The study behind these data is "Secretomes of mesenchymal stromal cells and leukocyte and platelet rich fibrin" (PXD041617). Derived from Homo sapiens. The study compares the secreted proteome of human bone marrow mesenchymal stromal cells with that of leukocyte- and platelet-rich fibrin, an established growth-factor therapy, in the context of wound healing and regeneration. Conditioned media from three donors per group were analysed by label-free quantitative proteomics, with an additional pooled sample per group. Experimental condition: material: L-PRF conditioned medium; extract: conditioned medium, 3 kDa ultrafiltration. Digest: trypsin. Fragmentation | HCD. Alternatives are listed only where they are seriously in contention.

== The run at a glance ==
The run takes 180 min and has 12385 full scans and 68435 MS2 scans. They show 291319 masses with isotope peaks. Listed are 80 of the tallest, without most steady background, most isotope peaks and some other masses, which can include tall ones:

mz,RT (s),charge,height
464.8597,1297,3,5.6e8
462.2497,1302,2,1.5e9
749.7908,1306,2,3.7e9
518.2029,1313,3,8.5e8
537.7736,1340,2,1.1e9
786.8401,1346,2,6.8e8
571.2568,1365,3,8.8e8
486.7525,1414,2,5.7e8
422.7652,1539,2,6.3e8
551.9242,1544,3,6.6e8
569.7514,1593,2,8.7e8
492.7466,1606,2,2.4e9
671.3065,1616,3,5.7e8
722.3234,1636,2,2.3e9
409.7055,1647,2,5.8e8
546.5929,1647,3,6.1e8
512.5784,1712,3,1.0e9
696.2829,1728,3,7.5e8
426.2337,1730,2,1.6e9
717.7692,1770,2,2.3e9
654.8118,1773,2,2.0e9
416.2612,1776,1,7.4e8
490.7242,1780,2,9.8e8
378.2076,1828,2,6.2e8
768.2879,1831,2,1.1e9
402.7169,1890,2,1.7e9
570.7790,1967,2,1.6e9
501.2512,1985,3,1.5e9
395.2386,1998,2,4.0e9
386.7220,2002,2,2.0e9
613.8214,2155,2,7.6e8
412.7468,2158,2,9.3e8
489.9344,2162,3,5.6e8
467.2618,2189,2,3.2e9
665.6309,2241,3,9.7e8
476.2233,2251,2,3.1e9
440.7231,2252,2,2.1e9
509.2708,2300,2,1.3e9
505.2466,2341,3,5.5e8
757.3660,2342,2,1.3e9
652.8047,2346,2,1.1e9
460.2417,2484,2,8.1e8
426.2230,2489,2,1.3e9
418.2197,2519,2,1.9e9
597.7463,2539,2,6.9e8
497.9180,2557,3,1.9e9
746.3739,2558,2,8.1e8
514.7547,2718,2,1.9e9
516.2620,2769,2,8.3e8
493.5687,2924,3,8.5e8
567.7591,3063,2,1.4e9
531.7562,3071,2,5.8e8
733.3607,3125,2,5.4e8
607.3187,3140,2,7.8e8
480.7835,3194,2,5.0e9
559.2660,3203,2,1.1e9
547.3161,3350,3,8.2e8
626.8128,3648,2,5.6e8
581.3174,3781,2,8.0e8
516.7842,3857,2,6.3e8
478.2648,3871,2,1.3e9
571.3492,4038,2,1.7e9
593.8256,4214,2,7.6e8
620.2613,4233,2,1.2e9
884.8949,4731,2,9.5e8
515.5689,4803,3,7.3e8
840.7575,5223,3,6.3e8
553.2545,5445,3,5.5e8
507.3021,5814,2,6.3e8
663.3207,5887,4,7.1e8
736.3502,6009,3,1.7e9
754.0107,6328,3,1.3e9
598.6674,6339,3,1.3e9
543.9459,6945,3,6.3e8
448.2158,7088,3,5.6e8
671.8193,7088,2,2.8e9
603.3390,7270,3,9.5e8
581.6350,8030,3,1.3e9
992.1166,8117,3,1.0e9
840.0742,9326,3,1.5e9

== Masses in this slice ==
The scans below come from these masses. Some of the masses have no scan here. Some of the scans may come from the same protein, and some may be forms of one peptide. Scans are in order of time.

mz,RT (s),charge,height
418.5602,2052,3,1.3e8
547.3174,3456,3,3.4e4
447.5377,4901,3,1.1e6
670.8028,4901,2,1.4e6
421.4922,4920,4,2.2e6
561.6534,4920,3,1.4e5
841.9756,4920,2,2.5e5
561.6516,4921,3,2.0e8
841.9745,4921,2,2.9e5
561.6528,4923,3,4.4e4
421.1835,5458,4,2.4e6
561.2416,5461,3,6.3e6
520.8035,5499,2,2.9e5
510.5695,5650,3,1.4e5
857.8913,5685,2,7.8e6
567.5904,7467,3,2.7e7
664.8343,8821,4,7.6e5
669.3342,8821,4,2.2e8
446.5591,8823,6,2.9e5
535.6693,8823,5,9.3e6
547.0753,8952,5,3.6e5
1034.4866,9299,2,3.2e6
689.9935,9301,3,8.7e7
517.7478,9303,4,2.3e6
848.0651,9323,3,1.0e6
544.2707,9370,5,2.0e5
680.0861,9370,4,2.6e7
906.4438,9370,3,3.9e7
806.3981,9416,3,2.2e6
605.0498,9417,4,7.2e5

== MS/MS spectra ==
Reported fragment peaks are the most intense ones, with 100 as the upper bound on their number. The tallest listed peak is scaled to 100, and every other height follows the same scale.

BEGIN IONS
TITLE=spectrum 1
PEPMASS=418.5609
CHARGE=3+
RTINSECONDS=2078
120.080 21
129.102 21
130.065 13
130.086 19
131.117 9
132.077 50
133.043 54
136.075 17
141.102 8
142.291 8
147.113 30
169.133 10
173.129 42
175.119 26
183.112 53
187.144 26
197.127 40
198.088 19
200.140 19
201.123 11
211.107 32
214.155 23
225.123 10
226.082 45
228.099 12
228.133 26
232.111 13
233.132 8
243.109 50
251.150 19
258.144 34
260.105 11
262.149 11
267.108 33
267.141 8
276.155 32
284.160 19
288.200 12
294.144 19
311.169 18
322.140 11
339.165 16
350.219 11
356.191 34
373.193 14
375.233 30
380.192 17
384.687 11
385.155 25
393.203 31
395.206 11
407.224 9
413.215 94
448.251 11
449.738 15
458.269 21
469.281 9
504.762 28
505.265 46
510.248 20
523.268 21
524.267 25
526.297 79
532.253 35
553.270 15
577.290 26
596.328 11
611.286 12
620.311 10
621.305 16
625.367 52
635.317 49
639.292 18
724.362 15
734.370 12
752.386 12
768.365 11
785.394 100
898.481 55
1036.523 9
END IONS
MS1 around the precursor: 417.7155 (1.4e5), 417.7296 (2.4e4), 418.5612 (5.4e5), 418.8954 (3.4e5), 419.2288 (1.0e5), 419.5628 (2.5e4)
Match: LNQLC(cam)VLHEK 0.99
Peak labels: 129.102 -> y1-H2O, 130.086 -> y1-NH3, 133.043 -> immonium C(cam), 147.113 -> y1, 200.140 -> a2, 211.107 -> b2-NH3, 228.133 -> b2, 232.111 -> int C(cam)V-CO, 243.109 -> int NQ, 251.150 -> int LH, 258.144 -> y2-H2O, 260.105 -> int C(cam)V, 267.108 -> int HE, 276.155 -> y2, 339.165 -> b3-NH3, 350.219 -> int VLH, 356.191 -> b3, 373.193 -> int LC(cam)V, 380.192 -> int LHE, 384.687 -> y6-NH3++, 393.203 -> y6++, 395.206 -> y3-H2O, 413.215 -> y3, 449.738 -> y7++, 469.281 -> b4, 504.762 -> y8-H2O++, 505.265 -> y8-NH3++, 510.248 -> int C(cam)VLH, 526.297 -> y4, 611.286 -> b5-H2O, 625.367 -> y5, 768.365 -> y6-NH3, 785.394 -> y6, 898.481 -> y7

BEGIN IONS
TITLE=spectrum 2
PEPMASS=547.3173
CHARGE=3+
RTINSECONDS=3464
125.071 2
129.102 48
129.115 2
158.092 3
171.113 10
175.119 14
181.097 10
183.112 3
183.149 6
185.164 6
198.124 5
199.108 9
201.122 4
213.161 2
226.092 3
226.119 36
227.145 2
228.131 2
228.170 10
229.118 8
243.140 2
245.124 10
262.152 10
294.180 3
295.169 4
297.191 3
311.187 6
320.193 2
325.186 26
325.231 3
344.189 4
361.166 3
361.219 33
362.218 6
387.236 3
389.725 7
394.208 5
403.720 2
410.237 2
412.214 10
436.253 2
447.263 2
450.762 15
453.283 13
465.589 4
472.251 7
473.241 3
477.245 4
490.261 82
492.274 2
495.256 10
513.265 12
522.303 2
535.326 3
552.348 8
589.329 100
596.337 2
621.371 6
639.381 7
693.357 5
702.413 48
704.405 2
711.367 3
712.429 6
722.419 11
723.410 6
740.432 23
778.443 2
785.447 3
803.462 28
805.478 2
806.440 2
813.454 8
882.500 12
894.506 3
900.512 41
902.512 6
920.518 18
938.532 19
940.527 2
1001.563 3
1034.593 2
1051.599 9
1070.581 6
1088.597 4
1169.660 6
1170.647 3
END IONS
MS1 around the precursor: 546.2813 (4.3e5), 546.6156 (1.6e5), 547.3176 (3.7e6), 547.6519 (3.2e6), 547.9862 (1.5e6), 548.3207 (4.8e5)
Match: KVPQVSTPTLVEVSR 0.99
Peak labels: 129.115 -> immonium R, 158.092 -> y1-NH3, 171.113 -> int TP-CO, 175.119 -> y1, 181.097 -> int TP-H2O, 185.164 -> int LV-CO, 198.124 -> int PQ-CO, 199.108 -> int TP, 201.122 -> int VE-CO, 213.161 -> int LV, 226.119 -> int PQ, 227.145 -> b4++, 228.170 -> b2, 229.118 -> int VE, 245.124 -> y2-NH3, 262.152 -> y2, 295.169 -> y5++, 311.187 -> b6-H2O++, 320.193 -> b6++, 325.186 -> int VPQ, 344.189 -> y3-NH3, 361.219 -> y3, 410.237 -> b8-H2O++, 436.253 -> b4-NH3, 450.762 -> y8++, 453.283 -> b4, 472.251 -> y4-H2O, 473.241 -> y4-NH3, 490.261 -> y4, 492.274 -> y9-H2O++, 513.265 -> int PQVST, 535.326 -> b5-NH3, 552.348 -> b5, 589.329 -> y5, 621.371 -> b6-H2O, 639.381 -> b6, 702.413 -> y6, 722.419 -> b7-H2O, 723.410 -> b7-NH3, 740.432 -> b7, 785.447 -> y7-H2O, 803.462 -> y7, 882.500 -> y8-H2O, 900.512 -> y8, 920.518 -> b9-H2O, 938.532 -> b9, 1001.563 -> y9, 1034.593 -> b10-NH3, 1070.581 -> y10-H2O, 1088.597 -> y10, 1169.660 -> y11-H2O, 1170.647 -> y11-NH3

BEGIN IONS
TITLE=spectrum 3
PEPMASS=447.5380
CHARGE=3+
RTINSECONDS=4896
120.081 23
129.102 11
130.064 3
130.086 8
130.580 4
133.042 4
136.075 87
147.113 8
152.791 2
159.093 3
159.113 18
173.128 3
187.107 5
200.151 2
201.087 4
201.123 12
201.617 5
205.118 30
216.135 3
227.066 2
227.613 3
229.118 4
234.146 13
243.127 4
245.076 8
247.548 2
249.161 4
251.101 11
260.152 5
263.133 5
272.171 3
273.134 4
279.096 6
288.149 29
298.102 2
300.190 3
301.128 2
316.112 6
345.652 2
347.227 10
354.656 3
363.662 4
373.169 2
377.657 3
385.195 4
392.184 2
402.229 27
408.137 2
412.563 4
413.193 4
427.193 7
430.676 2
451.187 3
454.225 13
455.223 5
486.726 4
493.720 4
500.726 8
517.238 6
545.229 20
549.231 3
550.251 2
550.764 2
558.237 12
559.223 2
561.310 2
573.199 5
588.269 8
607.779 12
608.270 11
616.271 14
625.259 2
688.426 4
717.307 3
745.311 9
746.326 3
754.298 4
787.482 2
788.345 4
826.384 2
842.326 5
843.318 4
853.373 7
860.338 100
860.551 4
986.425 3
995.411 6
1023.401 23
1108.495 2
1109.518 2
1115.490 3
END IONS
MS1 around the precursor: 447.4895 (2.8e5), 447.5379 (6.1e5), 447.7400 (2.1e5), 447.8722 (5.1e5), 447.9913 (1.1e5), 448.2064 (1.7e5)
Match: RMPC(cam)AEDYLSV 0.99
Peak labels: 133.042 -> immonium C(cam), 136.075 -> immonium Y, 173.128 -> int LS-CO, 187.107 -> y2-H2O, 201.087 -> int AE, 201.123 -> int LS, 205.118 -> y2, 227.066 -> int ED-H2O, 245.076 -> int ED, 251.101 -> int DY-CO, 260.152 -> a2, 279.096 -> int DY, 288.149 -> b2, 298.102 -> int AED-H2O, 300.190 -> y3-H2O, 316.112 -> int AED, 392.184 -> int DYL, 408.137 -> int EDY, 430.676 -> b7++, 517.238 -> a4, 545.229 -> b4, 573.199 -> int PC(cam)AED, 616.271 -> b5, 745.311 -> b6, 842.326 -> b7-H2O, 843.318 -> b7-NH3, 860.338 -> b7, 995.411 -> a8, 1023.401 -> b8

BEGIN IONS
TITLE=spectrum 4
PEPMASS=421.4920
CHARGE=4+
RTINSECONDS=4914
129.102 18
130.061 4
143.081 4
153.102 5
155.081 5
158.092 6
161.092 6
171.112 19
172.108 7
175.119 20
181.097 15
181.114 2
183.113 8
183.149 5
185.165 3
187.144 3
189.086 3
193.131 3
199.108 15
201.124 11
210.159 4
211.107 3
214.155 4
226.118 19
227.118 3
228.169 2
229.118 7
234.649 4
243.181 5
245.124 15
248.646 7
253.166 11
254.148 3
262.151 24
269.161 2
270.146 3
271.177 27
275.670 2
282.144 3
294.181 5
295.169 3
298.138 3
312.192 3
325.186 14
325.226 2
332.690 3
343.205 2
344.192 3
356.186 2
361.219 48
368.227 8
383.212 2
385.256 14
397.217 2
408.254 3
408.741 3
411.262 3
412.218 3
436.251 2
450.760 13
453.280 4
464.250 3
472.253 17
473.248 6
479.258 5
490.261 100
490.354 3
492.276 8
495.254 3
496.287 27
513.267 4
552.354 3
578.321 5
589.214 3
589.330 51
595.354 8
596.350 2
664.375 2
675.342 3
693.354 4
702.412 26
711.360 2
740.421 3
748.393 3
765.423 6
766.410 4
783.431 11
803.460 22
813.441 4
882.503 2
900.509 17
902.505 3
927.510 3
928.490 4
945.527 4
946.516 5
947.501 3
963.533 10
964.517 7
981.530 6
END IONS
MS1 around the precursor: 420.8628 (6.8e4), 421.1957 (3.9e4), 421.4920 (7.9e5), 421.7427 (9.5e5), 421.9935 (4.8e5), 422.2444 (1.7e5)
Against scan 2, this peptide measures about 43.01 Da heavier. Recurring here: that scan's y3, y4, y5, y5++, y6, y7, y8 and y8++. Moved by the same mass, divided by the ion's charge: scan 2's b2 to 271.177, b4 to 496.287, b4++ to 248.646, b5 to 595.354, b7 to 783.431.
Match: (carb)-KVPQVSTPTLVEVSR 0.90
Peak labels: 158.092 -> y1-NH3, 161.092 -> int ST-CO, 171.112 -> int TP-CO, 172.108 -> b1, 175.119 -> y1, 181.097 -> int TP-H2O, 181.114 -> y3++, 189.086 -> int ST, 199.108 -> int TP, 201.124 -> int VE-CO, 211.107 -> int VE-H2O, 226.118 -> int PQ, 229.118 -> int VE, 243.181 -> a2, 245.124 -> y2-NH3, 248.646 -> b4++, 253.166 -> b2-H2O, 254.148 -> b2-NH3, 262.151 -> y2, 271.177 -> b2, 294.181 -> int PTL-H2O, 295.169 -> y5++, 312.192 -> int PTL, 325.186 -> int VPQ, 332.690 -> b6-H2O++, 343.205 -> y3-H2O, 344.192 -> y3-NH3, 361.219 -> y3, 368.227 -> b3, 383.212 -> b7-H2O++, 411.262 -> int PTLV, 412.218 -> int PQVS, 450.760 -> y8++, 472.253 -> y4-H2O, 479.258 -> b4-NH3, 490.261 -> y4, 492.276 -> y9-H2O++, 496.287 -> b4, 513.267 -> int PQVST, 589.330 -> y5, 595.354 -> b5, 664.375 -> b6-H2O, 702.412 -> y6, 765.423 -> b7-H2O, 766.410 -> b7-NH3, 783.431 -> b7, 803.460 -> y7, 882.503 -> y8-H2O, 900.509 -> y8, 963.533 -> b9-H2O, 964.517 -> b9-NH3, 981.530 -> b9

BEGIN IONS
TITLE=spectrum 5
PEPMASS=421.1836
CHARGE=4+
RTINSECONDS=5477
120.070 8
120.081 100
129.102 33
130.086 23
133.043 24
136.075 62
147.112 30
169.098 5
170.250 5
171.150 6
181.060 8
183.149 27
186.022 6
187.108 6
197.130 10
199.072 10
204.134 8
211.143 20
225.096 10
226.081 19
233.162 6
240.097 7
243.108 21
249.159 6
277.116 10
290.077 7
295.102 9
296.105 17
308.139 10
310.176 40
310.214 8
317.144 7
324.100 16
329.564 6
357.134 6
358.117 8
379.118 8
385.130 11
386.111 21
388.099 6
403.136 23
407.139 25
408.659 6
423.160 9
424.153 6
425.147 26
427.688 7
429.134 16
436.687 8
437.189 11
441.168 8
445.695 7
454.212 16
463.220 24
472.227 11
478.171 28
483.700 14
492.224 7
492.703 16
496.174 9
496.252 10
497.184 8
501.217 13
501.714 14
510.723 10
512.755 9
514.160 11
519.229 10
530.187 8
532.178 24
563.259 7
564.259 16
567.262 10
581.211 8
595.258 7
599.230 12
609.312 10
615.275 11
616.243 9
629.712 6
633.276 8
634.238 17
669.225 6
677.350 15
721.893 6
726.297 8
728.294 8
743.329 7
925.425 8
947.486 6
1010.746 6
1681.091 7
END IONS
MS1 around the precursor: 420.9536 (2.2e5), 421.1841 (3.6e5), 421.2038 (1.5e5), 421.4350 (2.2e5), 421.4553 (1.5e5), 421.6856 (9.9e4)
Match: QNC(cam)ELFEQLGEYK with an aluminium ion in place of three protons (+23.958 Da); the site is not settled 0.90
Peak labels: 120.081 -> immonium F, 129.102 -> y1-H2O, 130.086 -> y1-NH3, 133.043 -> immonium C(cam), 136.075 -> immonium Y, 147.112 -> y1, 225.096 -> b2-H2O, 226.081 -> b2-NH3, 243.108 -> b2, 308.139 -> y5-H2O++, 310.176 -> y2, 317.144 -> y5++, 385.130 -> b3-H2O, 386.111 -> b3-NH3, 403.136 -> b3, 436.687 -> y7-H2O++, 445.695 -> y7++, 519.229 -> y8++, 532.178 -> b4, 567.262 -> y9-NH3++, 615.275 -> y5-H2O, 633.276 -> y5, 743.329 -> y6-H2O

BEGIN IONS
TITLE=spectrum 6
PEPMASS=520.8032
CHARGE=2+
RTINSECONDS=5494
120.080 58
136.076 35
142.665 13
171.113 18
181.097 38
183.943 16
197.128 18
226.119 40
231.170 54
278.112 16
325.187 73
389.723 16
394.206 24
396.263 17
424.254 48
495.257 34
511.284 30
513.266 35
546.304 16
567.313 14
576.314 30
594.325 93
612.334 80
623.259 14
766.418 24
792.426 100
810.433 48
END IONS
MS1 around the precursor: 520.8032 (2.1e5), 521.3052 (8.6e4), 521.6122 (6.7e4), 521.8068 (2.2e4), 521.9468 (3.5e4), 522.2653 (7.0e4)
Match: VPQVSTPTLV 0.90; PVQVSTPTLV 0.05
The order of two neighbouring residues is in doubt.
Peak labels, taking the likeliest candidate: 197.128 -> b2, 226.119 -> int PQ, 231.170 -> y2, 325.187 -> b3, 424.254 -> b4, 511.284 -> b5, 513.266 -> int PQVST, 594.325 -> b6-H2O, 612.334 -> b6, 792.426 -> b8-H2O, 810.433 -> b8

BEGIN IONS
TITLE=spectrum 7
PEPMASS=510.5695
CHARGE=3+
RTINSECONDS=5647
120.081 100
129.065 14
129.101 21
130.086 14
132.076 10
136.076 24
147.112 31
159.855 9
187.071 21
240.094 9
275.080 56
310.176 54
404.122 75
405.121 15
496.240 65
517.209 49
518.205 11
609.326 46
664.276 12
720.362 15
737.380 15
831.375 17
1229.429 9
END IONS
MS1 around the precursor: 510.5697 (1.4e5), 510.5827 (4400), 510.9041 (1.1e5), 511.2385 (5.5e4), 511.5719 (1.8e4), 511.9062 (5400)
Match: NC(cam)ELFEQLGEYK 0.99
Peak labels: 120.081 -> immonium F, 129.101 -> y1-H2O, 130.086 -> y1-NH3, 136.076 -> immonium Y, 147.112 -> y1, 187.071 -> int GE, 275.080 -> b2, 310.176 -> y2, 404.122 -> b3, 496.240 -> y4, 517.209 -> b4, 609.326 -> y5, 664.276 -> b5, 720.362 -> y6-NH3, 737.380 -> y6

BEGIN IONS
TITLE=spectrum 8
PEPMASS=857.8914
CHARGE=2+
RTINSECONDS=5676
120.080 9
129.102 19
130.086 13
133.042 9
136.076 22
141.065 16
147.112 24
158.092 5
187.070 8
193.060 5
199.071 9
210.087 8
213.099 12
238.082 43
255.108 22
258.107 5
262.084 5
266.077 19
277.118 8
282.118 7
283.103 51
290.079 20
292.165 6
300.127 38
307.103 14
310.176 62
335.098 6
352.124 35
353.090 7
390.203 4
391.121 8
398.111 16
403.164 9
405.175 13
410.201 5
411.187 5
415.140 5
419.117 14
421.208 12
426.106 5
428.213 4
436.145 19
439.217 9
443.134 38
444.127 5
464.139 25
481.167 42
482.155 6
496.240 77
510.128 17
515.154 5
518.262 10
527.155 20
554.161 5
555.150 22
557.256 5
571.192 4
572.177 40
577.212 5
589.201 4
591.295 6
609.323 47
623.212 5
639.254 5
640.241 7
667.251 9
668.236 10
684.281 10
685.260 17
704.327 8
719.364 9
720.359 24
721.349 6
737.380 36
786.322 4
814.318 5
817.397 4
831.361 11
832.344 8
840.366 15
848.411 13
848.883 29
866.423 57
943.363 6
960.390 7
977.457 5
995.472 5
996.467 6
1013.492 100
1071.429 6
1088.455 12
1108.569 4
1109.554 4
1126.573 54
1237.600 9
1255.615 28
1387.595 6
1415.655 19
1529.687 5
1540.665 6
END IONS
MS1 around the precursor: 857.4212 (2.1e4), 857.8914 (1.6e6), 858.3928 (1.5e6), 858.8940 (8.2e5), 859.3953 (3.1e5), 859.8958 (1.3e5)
Match: (cam)-QNC(cam)ELFEQLGEYK 0.30
Peak labels: 120.080 -> immonium F, 129.102 -> y1-H2O, 130.086 -> y1-NH3, 133.042 -> immonium C(cam), 136.076 -> immonium Y, 147.112 -> y1, 158.092 -> a1, 187.070 -> int GE, 258.107 -> int EQ, 262.084 -> int C(cam)E-CO, 277.118 -> int FE, 282.118 -> b2-H2O, 283.103 -> b2-NH3, 290.079 -> int C(cam)E, 292.165 -> y2-H2O, 300.127 -> b2, 310.176 -> y2, 390.203 -> int ELF, 403.164 -> int C(cam)EL, 405.175 -> int FEQ, 421.208 -> y3-H2O, 428.213 -> int EQLG, 439.217 -> y3, 443.134 -> b3-NH3, 496.240 -> y4, 518.262 -> int LFEQ, 571.192 -> b4-H2O, 572.177 -> b4-NH3, 589.201 -> b4, 609.323 -> y5, 684.281 -> b5-H2O, 685.260 -> b5-NH3, 719.364 -> y6-H2O, 720.359 -> y6-NH3, 737.380 -> y6, 848.411 -> y7-H2O, 848.883 -> precursor-H2O++, 866.423 -> y7, 960.390 -> b7-H2O, 995.472 -> y8-H2O, 996.467 -> y8-NH3, 1013.492 -> y8, 1108.569 -> y9-H2O, 1109.554 -> y9-NH3, 1126.573 -> y9, 1237.600 -> y10-H2O, 1255.615 -> y10, 1387.595 -> b11-H2O, 1415.655 -> y11, 1529.687 -> y12

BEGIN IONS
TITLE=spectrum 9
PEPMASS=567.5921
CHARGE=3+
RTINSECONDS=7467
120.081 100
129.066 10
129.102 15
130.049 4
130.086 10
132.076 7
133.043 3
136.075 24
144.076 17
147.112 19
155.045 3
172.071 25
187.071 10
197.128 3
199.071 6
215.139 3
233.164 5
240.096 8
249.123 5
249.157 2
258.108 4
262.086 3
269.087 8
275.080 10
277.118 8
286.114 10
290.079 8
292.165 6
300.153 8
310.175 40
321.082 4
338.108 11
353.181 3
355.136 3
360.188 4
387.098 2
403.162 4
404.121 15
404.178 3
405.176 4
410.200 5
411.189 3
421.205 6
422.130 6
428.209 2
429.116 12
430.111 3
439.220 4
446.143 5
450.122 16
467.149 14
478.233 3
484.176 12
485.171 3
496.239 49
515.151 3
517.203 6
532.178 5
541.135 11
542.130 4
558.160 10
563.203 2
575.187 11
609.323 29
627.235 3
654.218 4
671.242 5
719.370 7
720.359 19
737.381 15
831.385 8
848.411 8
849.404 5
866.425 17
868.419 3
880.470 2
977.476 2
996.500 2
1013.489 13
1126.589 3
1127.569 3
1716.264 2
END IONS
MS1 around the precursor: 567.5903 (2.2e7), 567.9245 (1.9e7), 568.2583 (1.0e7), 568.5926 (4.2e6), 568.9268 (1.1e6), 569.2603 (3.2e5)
Compared with scan 7, the neutral mass is about 171.07 Da heavier. Shared peaks include scan 7's y1, y2, y4, y5 and y6. Moved by the same mass: scan 7's b2 to 446.143 (b3 here), b3 to 575.187 (b4 here).
Match: (carb)-QNC(cam)ELFEQLGEYK 0.80
Peak labels: 120.081 -> immonium F, 129.102 -> y1-H2O, 130.086 -> y1-NH3, 133.043 -> immonium C(cam), 136.075 -> immonium Y, 144.076 -> a1, 147.112 -> y1, 172.071 -> b1, 187.071 -> int GE, 240.096 -> int EQ-H2O, 249.123 -> int FE-CO, 258.108 -> int EQ, 262.086 -> int C(cam)E-CO, 269.087 -> b2-NH3, 275.080 -> int NC(cam), 277.118 -> int FE, 286.114 -> b2, 290.079 -> int C(cam)E, 292.165 -> y2-H2O, 300.153 -> int LGE, 310.175 -> y2, 360.188 -> y6-H2O++, 403.162 -> int C(cam)EL, 404.121 -> int NC(cam)E, 405.176 -> int FEQ, 421.205 -> y3-H2O, 429.116 -> b3-NH3, 439.220 -> y3, 446.143 -> b3, 478.233 -> y4-H2O, 496.239 -> y4, 517.203 -> int NC(cam)EL, 558.160 -> b4-NH3, 575.187 -> b4, 609.323 -> y5, 671.242 -> b5-NH3, 719.370 -> y6-H2O, 720.359 -> y6-NH3, 737.381 -> y6, 848.411 -> y7-H2O, 849.404 -> y7-NH3, 866.425 -> y7, 1013.489 -> y8

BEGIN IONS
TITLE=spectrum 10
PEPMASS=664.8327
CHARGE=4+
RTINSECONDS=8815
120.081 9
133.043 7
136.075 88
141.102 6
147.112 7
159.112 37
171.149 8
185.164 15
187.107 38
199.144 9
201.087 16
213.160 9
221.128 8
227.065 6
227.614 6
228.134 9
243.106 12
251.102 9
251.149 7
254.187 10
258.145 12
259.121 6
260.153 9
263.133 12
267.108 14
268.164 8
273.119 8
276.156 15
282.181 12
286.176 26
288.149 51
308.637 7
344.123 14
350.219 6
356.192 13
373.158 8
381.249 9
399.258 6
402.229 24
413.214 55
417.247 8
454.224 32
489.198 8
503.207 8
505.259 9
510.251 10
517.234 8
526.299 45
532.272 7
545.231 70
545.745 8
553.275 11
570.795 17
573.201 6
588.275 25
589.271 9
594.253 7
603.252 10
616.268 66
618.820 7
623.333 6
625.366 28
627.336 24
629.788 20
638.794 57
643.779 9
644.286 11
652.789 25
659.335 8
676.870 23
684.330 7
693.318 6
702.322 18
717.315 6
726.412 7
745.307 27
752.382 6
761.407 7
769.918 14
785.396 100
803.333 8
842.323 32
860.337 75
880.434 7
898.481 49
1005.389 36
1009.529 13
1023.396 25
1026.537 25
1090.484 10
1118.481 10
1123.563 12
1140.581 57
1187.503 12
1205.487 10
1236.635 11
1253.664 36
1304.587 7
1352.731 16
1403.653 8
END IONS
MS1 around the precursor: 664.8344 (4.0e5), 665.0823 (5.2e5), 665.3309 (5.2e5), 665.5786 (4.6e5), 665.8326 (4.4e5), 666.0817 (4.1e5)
Match: no peptide assigned

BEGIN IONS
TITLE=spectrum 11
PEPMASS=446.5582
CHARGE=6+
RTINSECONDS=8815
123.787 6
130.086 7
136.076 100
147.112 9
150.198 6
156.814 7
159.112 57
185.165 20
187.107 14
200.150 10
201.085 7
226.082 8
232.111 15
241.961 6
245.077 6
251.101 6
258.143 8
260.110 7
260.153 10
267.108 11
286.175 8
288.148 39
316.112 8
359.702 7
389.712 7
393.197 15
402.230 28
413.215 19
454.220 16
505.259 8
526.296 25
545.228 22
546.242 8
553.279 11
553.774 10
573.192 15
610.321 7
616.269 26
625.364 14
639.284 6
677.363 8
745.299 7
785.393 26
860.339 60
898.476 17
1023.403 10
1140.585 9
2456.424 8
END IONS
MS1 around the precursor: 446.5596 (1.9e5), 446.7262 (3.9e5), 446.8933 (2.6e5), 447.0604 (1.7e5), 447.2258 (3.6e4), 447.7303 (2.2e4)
Against scan 3, the neutral mass is about 1333.71 Da heavier. Recurring here: scan 3's b2, b4, b5, b6, b7 and b8.
Match: RMPC(cam)AEDYLSVVLNQLC(cam)VLHEK 0.99
Peak labels: 130.086 -> y1-NH3, 136.076 -> immonium Y, 147.112 -> y1, 159.112 -> int SV-CO, 187.107 -> int SV, 201.085 -> int AE, 245.077 -> int ED, 258.143 -> y2-H2O, 260.153 -> a2, 267.108 -> int HE, 286.175 -> int SVV, 288.148 -> b2, 316.112 -> int AED, 393.197 -> y6++, 413.215 -> y3, 505.259 -> y8-NH3++, 526.296 -> y4, 545.228 -> b4, 573.192 -> int PC(cam)AED, 616.269 -> b5, 625.364 -> y5, 745.299 -> b6, 785.393 -> y6, 860.339 -> b7, 898.476 -> y7, 1023.403 -> b8, 1140.585 -> y9

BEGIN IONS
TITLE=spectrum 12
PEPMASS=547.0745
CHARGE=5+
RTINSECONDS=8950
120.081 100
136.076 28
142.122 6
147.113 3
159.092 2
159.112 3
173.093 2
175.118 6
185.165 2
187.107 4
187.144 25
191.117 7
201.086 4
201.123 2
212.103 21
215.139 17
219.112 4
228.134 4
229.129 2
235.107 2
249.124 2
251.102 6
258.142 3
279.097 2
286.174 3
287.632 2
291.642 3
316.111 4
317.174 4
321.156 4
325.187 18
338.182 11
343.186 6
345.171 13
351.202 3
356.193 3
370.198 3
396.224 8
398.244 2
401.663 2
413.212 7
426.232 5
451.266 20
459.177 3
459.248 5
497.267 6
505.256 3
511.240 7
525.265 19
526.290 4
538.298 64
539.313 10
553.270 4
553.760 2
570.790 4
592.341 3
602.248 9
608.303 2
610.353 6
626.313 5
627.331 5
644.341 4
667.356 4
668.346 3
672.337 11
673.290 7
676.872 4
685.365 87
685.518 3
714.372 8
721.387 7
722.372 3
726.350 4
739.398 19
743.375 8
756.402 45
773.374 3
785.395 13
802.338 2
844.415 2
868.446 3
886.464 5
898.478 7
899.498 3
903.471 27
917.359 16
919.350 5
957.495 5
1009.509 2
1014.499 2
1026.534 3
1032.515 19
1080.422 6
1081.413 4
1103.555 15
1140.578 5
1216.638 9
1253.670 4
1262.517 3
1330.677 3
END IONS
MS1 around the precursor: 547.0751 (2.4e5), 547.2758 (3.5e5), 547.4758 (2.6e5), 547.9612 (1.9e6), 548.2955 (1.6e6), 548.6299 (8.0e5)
Against scan 11, this peptide measures about 57.03 Da heavier. The peaks in common include scan 11's y1, y3, y4, y6, y7 and y9. Moved by the same mass: that scan's b2 to 345.171, b4 to 602.248, b5 to 673.290, b6 to 802.338, b7 to 917.359.
Match: (cam)-RMPC(cam)AEDYLSVVLNQLC(cam)VLHEK 0.70
Peak labels: 136.076 -> immonium Y, 147.113 -> y1, 258.142 -> y2-H2O, 317.174 -> a2, 345.171 -> b2, 401.663 -> b6++, 413.212 -> y3, 459.177 -> b7++, 505.256 -> y8-NH3++, 526.290 -> y4, 570.790 -> y9++, 602.248 -> b4, 627.331 -> y10++, 668.346 -> y11-NH3++, 673.290 -> b5, 676.872 -> y11++, 785.395 -> y6, 802.338 -> b6, 844.415 -> b14-H2O++, 898.478 -> y7, 899.498 -> y15-NH3++, 917.359 -> b7, 1009.509 -> y8-NH3, 1026.534 -> y8, 1080.422 -> b8, 1140.578 -> y9, 1253.670 -> y10, 1262.517 -> b10-H2O

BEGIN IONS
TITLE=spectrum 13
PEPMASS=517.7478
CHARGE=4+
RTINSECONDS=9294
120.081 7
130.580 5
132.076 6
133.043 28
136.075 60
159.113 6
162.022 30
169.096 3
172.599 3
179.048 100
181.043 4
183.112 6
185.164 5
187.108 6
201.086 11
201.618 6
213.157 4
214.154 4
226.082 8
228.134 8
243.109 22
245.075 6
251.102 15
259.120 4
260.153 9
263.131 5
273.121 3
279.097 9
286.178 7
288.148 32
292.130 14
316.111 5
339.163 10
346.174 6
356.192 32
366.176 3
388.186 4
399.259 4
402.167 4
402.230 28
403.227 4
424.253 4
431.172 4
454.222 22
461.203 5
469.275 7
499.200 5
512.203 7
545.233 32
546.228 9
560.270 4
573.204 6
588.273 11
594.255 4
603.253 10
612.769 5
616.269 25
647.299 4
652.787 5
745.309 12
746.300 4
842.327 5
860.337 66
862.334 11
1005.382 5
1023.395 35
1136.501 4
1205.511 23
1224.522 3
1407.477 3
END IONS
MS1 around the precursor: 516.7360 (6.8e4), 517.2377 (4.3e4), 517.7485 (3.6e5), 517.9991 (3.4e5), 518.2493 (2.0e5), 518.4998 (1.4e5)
Relative to scan 11, this peptide measures about 606.34 Da lighter. Recurring here: scan 11's b2, b4, b5, b6, b7 and b8. Shifted by that mass: that scan's y6 to 179.048 (y1 here), y7 to 292.130 (y2 here).
Match: RMPC(cam)AEDYLSVVLNQLC(cam) 0.99
Peak labels: 133.043 -> immonium C(cam), 136.075 -> immonium Y, 159.113 -> int SV-CO, 169.096 -> int SV-H2O, 179.048 -> y1, 187.108 -> int SV, 201.086 -> int AE, 228.134 -> int LN, 243.109 -> int NQ, 245.075 -> int ED, 251.102 -> int DY-CO, 260.153 -> a2, 273.121 -> b4++, 279.097 -> int DY, 286.178 -> int SVV, 288.148 -> b2, 292.130 -> y2, 316.111 -> int AED, 356.192 -> int LNQ, 399.259 -> int LSVV, 469.275 -> int LNQL, 512.203 -> b8++, 545.233 -> b4, 588.273 -> a5, 603.253 -> b10-H2O++, 616.269 -> b5, 652.787 -> b11-H2O++, 745.309 -> b6, 842.327 -> b7-H2O, 860.337 -> b7, 1005.382 -> b8-H2O, 1023.395 -> b8, 1136.501 -> b9, 1205.511 -> b10-H2O

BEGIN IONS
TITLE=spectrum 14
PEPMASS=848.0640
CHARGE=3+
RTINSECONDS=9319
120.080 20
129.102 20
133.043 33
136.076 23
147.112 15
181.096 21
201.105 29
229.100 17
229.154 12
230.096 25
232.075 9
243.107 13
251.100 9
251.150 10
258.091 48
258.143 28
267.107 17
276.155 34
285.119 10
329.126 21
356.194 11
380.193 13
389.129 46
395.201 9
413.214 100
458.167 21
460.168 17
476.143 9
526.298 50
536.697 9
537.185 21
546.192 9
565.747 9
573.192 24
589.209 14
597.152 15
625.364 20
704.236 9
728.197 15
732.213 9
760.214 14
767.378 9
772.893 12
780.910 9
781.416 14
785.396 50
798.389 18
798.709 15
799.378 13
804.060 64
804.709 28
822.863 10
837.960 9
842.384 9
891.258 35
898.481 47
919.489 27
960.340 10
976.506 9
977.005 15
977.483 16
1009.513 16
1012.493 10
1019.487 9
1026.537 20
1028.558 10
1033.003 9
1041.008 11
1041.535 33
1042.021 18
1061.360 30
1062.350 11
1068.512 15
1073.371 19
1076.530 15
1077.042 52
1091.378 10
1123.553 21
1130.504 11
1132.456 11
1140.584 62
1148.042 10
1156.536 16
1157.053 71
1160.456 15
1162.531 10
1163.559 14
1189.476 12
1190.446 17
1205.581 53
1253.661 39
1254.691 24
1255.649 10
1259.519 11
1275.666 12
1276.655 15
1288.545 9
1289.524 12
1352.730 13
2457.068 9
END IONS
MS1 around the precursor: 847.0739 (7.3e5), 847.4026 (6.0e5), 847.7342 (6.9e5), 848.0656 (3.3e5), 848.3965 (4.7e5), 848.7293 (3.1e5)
Against scan 11, this peptide measures about 132.14 Da lighter. Shared peaks include that scan's y1, y3, y4, y5, y6, y7 and y9. Moved by the same mass: that scan's b7 to 728.197 (b6 here), b8 to 891.258 (b7 here).
Match: MPC(cam)AEDYLSVVLNQLC(cam)VLHEK with an aluminium ion in place of three protons (+23.958 Da); the site is not settled 0.85
Peak labels: 129.102 -> y1-H2O, 133.043 -> immonium C(cam), 136.076 -> immonium Y, 147.112 -> y1, 201.105 -> a2, 229.100 -> b2, 230.096 -> int PC(cam)-CO, 232.075 -> int C(cam)A, 243.107 -> int NQ, 251.150 -> int LH, 258.091 -> int PC(cam), 258.143 -> y2-H2O, 267.107 -> int HE, 276.155 -> y2, 329.126 -> int PC(cam)A, 356.194 -> int LNQ, 380.193 -> int LHE, 389.129 -> b3, 395.201 -> y3-H2O, 413.214 -> y3, 458.167 -> int PC(cam)AE, 460.168 -> b4, 526.298 -> y4, 589.209 -> b5, 597.152 -> int PC(cam)AED(al), 625.364 -> y5, 728.197 -> b6, 760.214 -> int PC(cam)AED(al)Y, 767.378 -> y6-H2O, 785.396 -> y6, 842.384 -> precursor-NH3+++, 891.258 -> b7, 898.481 -> y7, 977.483 -> y16++, 1009.513 -> y8-NH3, 1026.537 -> y8, 1033.003 -> y17-H2O++, 1042.021 -> y17++, 1068.512 -> y18-H2O++, 1073.371 -> b9-H2O, 1091.378 -> b9, 1123.553 -> y9-NH3, 1140.584 -> y9, 1190.446 -> b10, 1253.661 -> y10, 1289.524 -> b11, 1352.730 -> y11

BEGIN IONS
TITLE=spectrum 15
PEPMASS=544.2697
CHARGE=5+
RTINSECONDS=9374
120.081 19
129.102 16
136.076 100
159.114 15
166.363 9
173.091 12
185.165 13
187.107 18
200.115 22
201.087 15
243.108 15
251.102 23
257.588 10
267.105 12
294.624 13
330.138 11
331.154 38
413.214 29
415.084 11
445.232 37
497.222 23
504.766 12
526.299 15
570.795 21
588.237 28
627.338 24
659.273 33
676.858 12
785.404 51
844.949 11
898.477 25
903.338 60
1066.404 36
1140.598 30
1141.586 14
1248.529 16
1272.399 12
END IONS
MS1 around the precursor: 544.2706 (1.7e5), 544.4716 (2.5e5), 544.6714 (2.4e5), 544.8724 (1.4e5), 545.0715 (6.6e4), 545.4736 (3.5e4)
Compared with scan 11, the neutral mass is about 43.01 Da heavier. Shared peaks include that scan's y3, y4, y6, y7 and y9. Moved by the same mass: that scan's b2 to 331.154, b4 to 588.237, b5 to 659.273, b7 to 903.338, b8 to 1066.404.
Match: (carb)-RMPC(cam)AEDYLSVVLNQLC(cam)VLHEK 0.90
Peak labels: 129.102 -> y1-H2O, 136.076 -> immonium Y, 159.114 -> int SV-CO, 173.091 -> int AE-CO, 187.107 -> int SV, 200.115 -> b1, 201.087 -> int AE, 243.108 -> int NQ, 294.624 -> b4++, 330.138 -> b5++, 331.154 -> b2, 413.214 -> y3, 504.766 -> y8-H2O++, 526.299 -> y4, 570.795 -> y9++, 588.237 -> b4, 627.338 -> y10++, 659.273 -> b5, 676.858 -> y11++, 785.404 -> y6, 898.477 -> y7, 903.338 -> b7, 1066.404 -> b8, 1140.598 -> y9, 1248.529 -> b10-H2O

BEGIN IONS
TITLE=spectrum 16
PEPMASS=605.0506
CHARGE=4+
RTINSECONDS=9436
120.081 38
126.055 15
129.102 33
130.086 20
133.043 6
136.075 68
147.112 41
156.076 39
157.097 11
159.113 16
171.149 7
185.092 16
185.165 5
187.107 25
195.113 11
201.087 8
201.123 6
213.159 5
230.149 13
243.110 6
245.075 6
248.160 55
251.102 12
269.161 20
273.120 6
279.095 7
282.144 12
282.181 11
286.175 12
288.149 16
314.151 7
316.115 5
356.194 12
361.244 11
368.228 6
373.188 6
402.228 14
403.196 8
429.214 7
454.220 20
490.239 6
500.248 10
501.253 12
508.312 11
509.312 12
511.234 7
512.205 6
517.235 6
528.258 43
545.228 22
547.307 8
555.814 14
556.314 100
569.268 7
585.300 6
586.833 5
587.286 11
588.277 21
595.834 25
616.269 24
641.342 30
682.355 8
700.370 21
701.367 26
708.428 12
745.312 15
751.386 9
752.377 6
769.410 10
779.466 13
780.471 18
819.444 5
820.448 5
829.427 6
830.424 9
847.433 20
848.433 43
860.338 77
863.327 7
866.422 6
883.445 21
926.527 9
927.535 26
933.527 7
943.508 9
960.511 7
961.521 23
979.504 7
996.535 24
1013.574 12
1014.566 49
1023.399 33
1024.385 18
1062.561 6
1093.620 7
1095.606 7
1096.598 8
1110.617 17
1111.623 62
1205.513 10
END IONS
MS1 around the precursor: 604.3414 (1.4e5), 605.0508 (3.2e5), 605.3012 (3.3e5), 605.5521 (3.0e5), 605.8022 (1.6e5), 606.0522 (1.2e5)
Against scan 11, the neutral mass is about 257.13 Da lighter. The peaks in common include that scan's b2, b4, b5, b6, b7 and b8. Moved by the same mass: that scan's y4 to 269.161 (y2 here), y5 to 368.228 (y3 here), y6 to 528.258 (y4 here), y7 to 641.342 (y5 here), y9 to 883.445 (y7 here).
Match: RMPC(cam)AEDYLSVVLNQLC(cam)VLH 0.99
Peak labels: 133.043 -> immonium C(cam), 136.075 -> immonium Y, 156.076 -> y1, 269.161 -> y2, 273.120 -> b4++, 286.175 -> int SVV, 288.149 -> b2, 316.115 -> int AED, 356.194 -> int LNQ, 368.228 -> y3, 373.188 -> int LC(cam)V, 512.205 -> b8++, 517.235 -> a4, 528.258 -> y4, 545.228 -> b4, 588.277 -> a5, 616.269 -> b5, 641.342 -> y5, 745.312 -> b6, 752.377 -> y6-NH3, 769.410 -> y6, 860.338 -> b7, 866.422 -> y7-NH3, 883.445 -> y7, 979.504 -> y8-NH3, 996.535 -> y8, 1023.399 -> b8, 1095.606 -> y9, 1205.513 -> b10-H2O

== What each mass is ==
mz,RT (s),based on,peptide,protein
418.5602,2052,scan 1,LNQLC(cam)VLHEK,ALB
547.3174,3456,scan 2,KVPQVSTPTLVEVSR,ALB
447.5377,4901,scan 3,RMPC(cam)AEDYLSV,ALB
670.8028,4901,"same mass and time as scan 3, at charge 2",RMPC(cam)AEDYLSV,ALB
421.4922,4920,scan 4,(carb)-KVPQVSTPTLVEVSR,ALB
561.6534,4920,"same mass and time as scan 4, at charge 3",(carb)-KVPQVSTPTLVEVSR,ALB
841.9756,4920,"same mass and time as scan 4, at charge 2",(carb)-KVPQVSTPTLVEVSR,ALB
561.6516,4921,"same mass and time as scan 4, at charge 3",(carb)-KVPQVSTPTLVEVSR,ALB
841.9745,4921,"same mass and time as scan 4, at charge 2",(carb)-KVPQVSTPTLVEVSR,ALB
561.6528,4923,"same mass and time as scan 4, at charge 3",(carb)-KVPQVSTPTLVEVSR,ALB
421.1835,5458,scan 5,QNC(cam)ELFEQLGEYK with an aluminium ion in place of three protons (+23.958 Da) (unlocalised),ALB
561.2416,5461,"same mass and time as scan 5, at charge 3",QNC(cam)ELFEQLGEYK with an aluminium ion in place of three protons (+23.958 Da) (unlocalised),ALB
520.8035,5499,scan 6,VPQVSTPTLV,ALB
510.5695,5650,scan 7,NC(cam)ELFEQLGEYK,ALB
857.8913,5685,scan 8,(cam)-QNC(cam)ELFEQLGEYK (only a guess),"ALB, if the peptide is right"
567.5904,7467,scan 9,(carb)-QNC(cam)ELFEQLGEYK (uncertain),"ALB, if the peptide is right"
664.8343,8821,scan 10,not assigned,-
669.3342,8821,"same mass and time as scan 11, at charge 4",RMPC(cam)AEDYLSVVLNQLC(cam)VLHEK,ALB
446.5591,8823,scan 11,RMPC(cam)AEDYLSVVLNQLC(cam)VLHEK,ALB
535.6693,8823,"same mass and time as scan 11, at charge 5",RMPC(cam)AEDYLSVVLNQLC(cam)VLHEK,ALB
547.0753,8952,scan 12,(cam)-RMPC(cam)AEDYLSVVLNQLC(cam)VLHEK (uncertain),"ALB, if the peptide is right"
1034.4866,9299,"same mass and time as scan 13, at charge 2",RMPC(cam)AEDYLSVVLNQLC(cam),ALB
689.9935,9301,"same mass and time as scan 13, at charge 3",RMPC(cam)AEDYLSVVLNQLC(cam),ALB
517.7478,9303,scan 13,RMPC(cam)AEDYLSVVLNQLC(cam),ALB
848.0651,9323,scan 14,"MPC(cam)AEDYLSVVLNQLC(cam)VLHEK and an aluminium ion in place of three protons (+23.958 Da), position not fixed by the fragments",ALB
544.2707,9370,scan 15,(carb)-RMPC(cam)AEDYLSVVLNQLC(cam)VLHEK,ALB
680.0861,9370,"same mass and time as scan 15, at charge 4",(carb)-RMPC(cam)AEDYLSVVLNQLC(cam)VLHEK,ALB
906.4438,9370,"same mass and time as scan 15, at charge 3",(carb)-RMPC(cam)AEDYLSVVLNQLC(cam)VLHEK,ALB
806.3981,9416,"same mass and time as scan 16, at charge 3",RMPC(cam)AEDYLSVVLNQLC(cam)VLH,ALB
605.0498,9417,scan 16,RMPC(cam)AEDYLSVVLNQLC(cam)VLH,ALB

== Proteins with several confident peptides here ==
- Scans 1, 2, 3, 4, 5, 6, 7, 11, 13, 14, 15 and 16: 10 peptides of Albumin (ALB, P02768). These scans cover residues 414-426, 438-452 and 469-490 of its 609 residues. Scans 8, 9 and 12 may belong here too.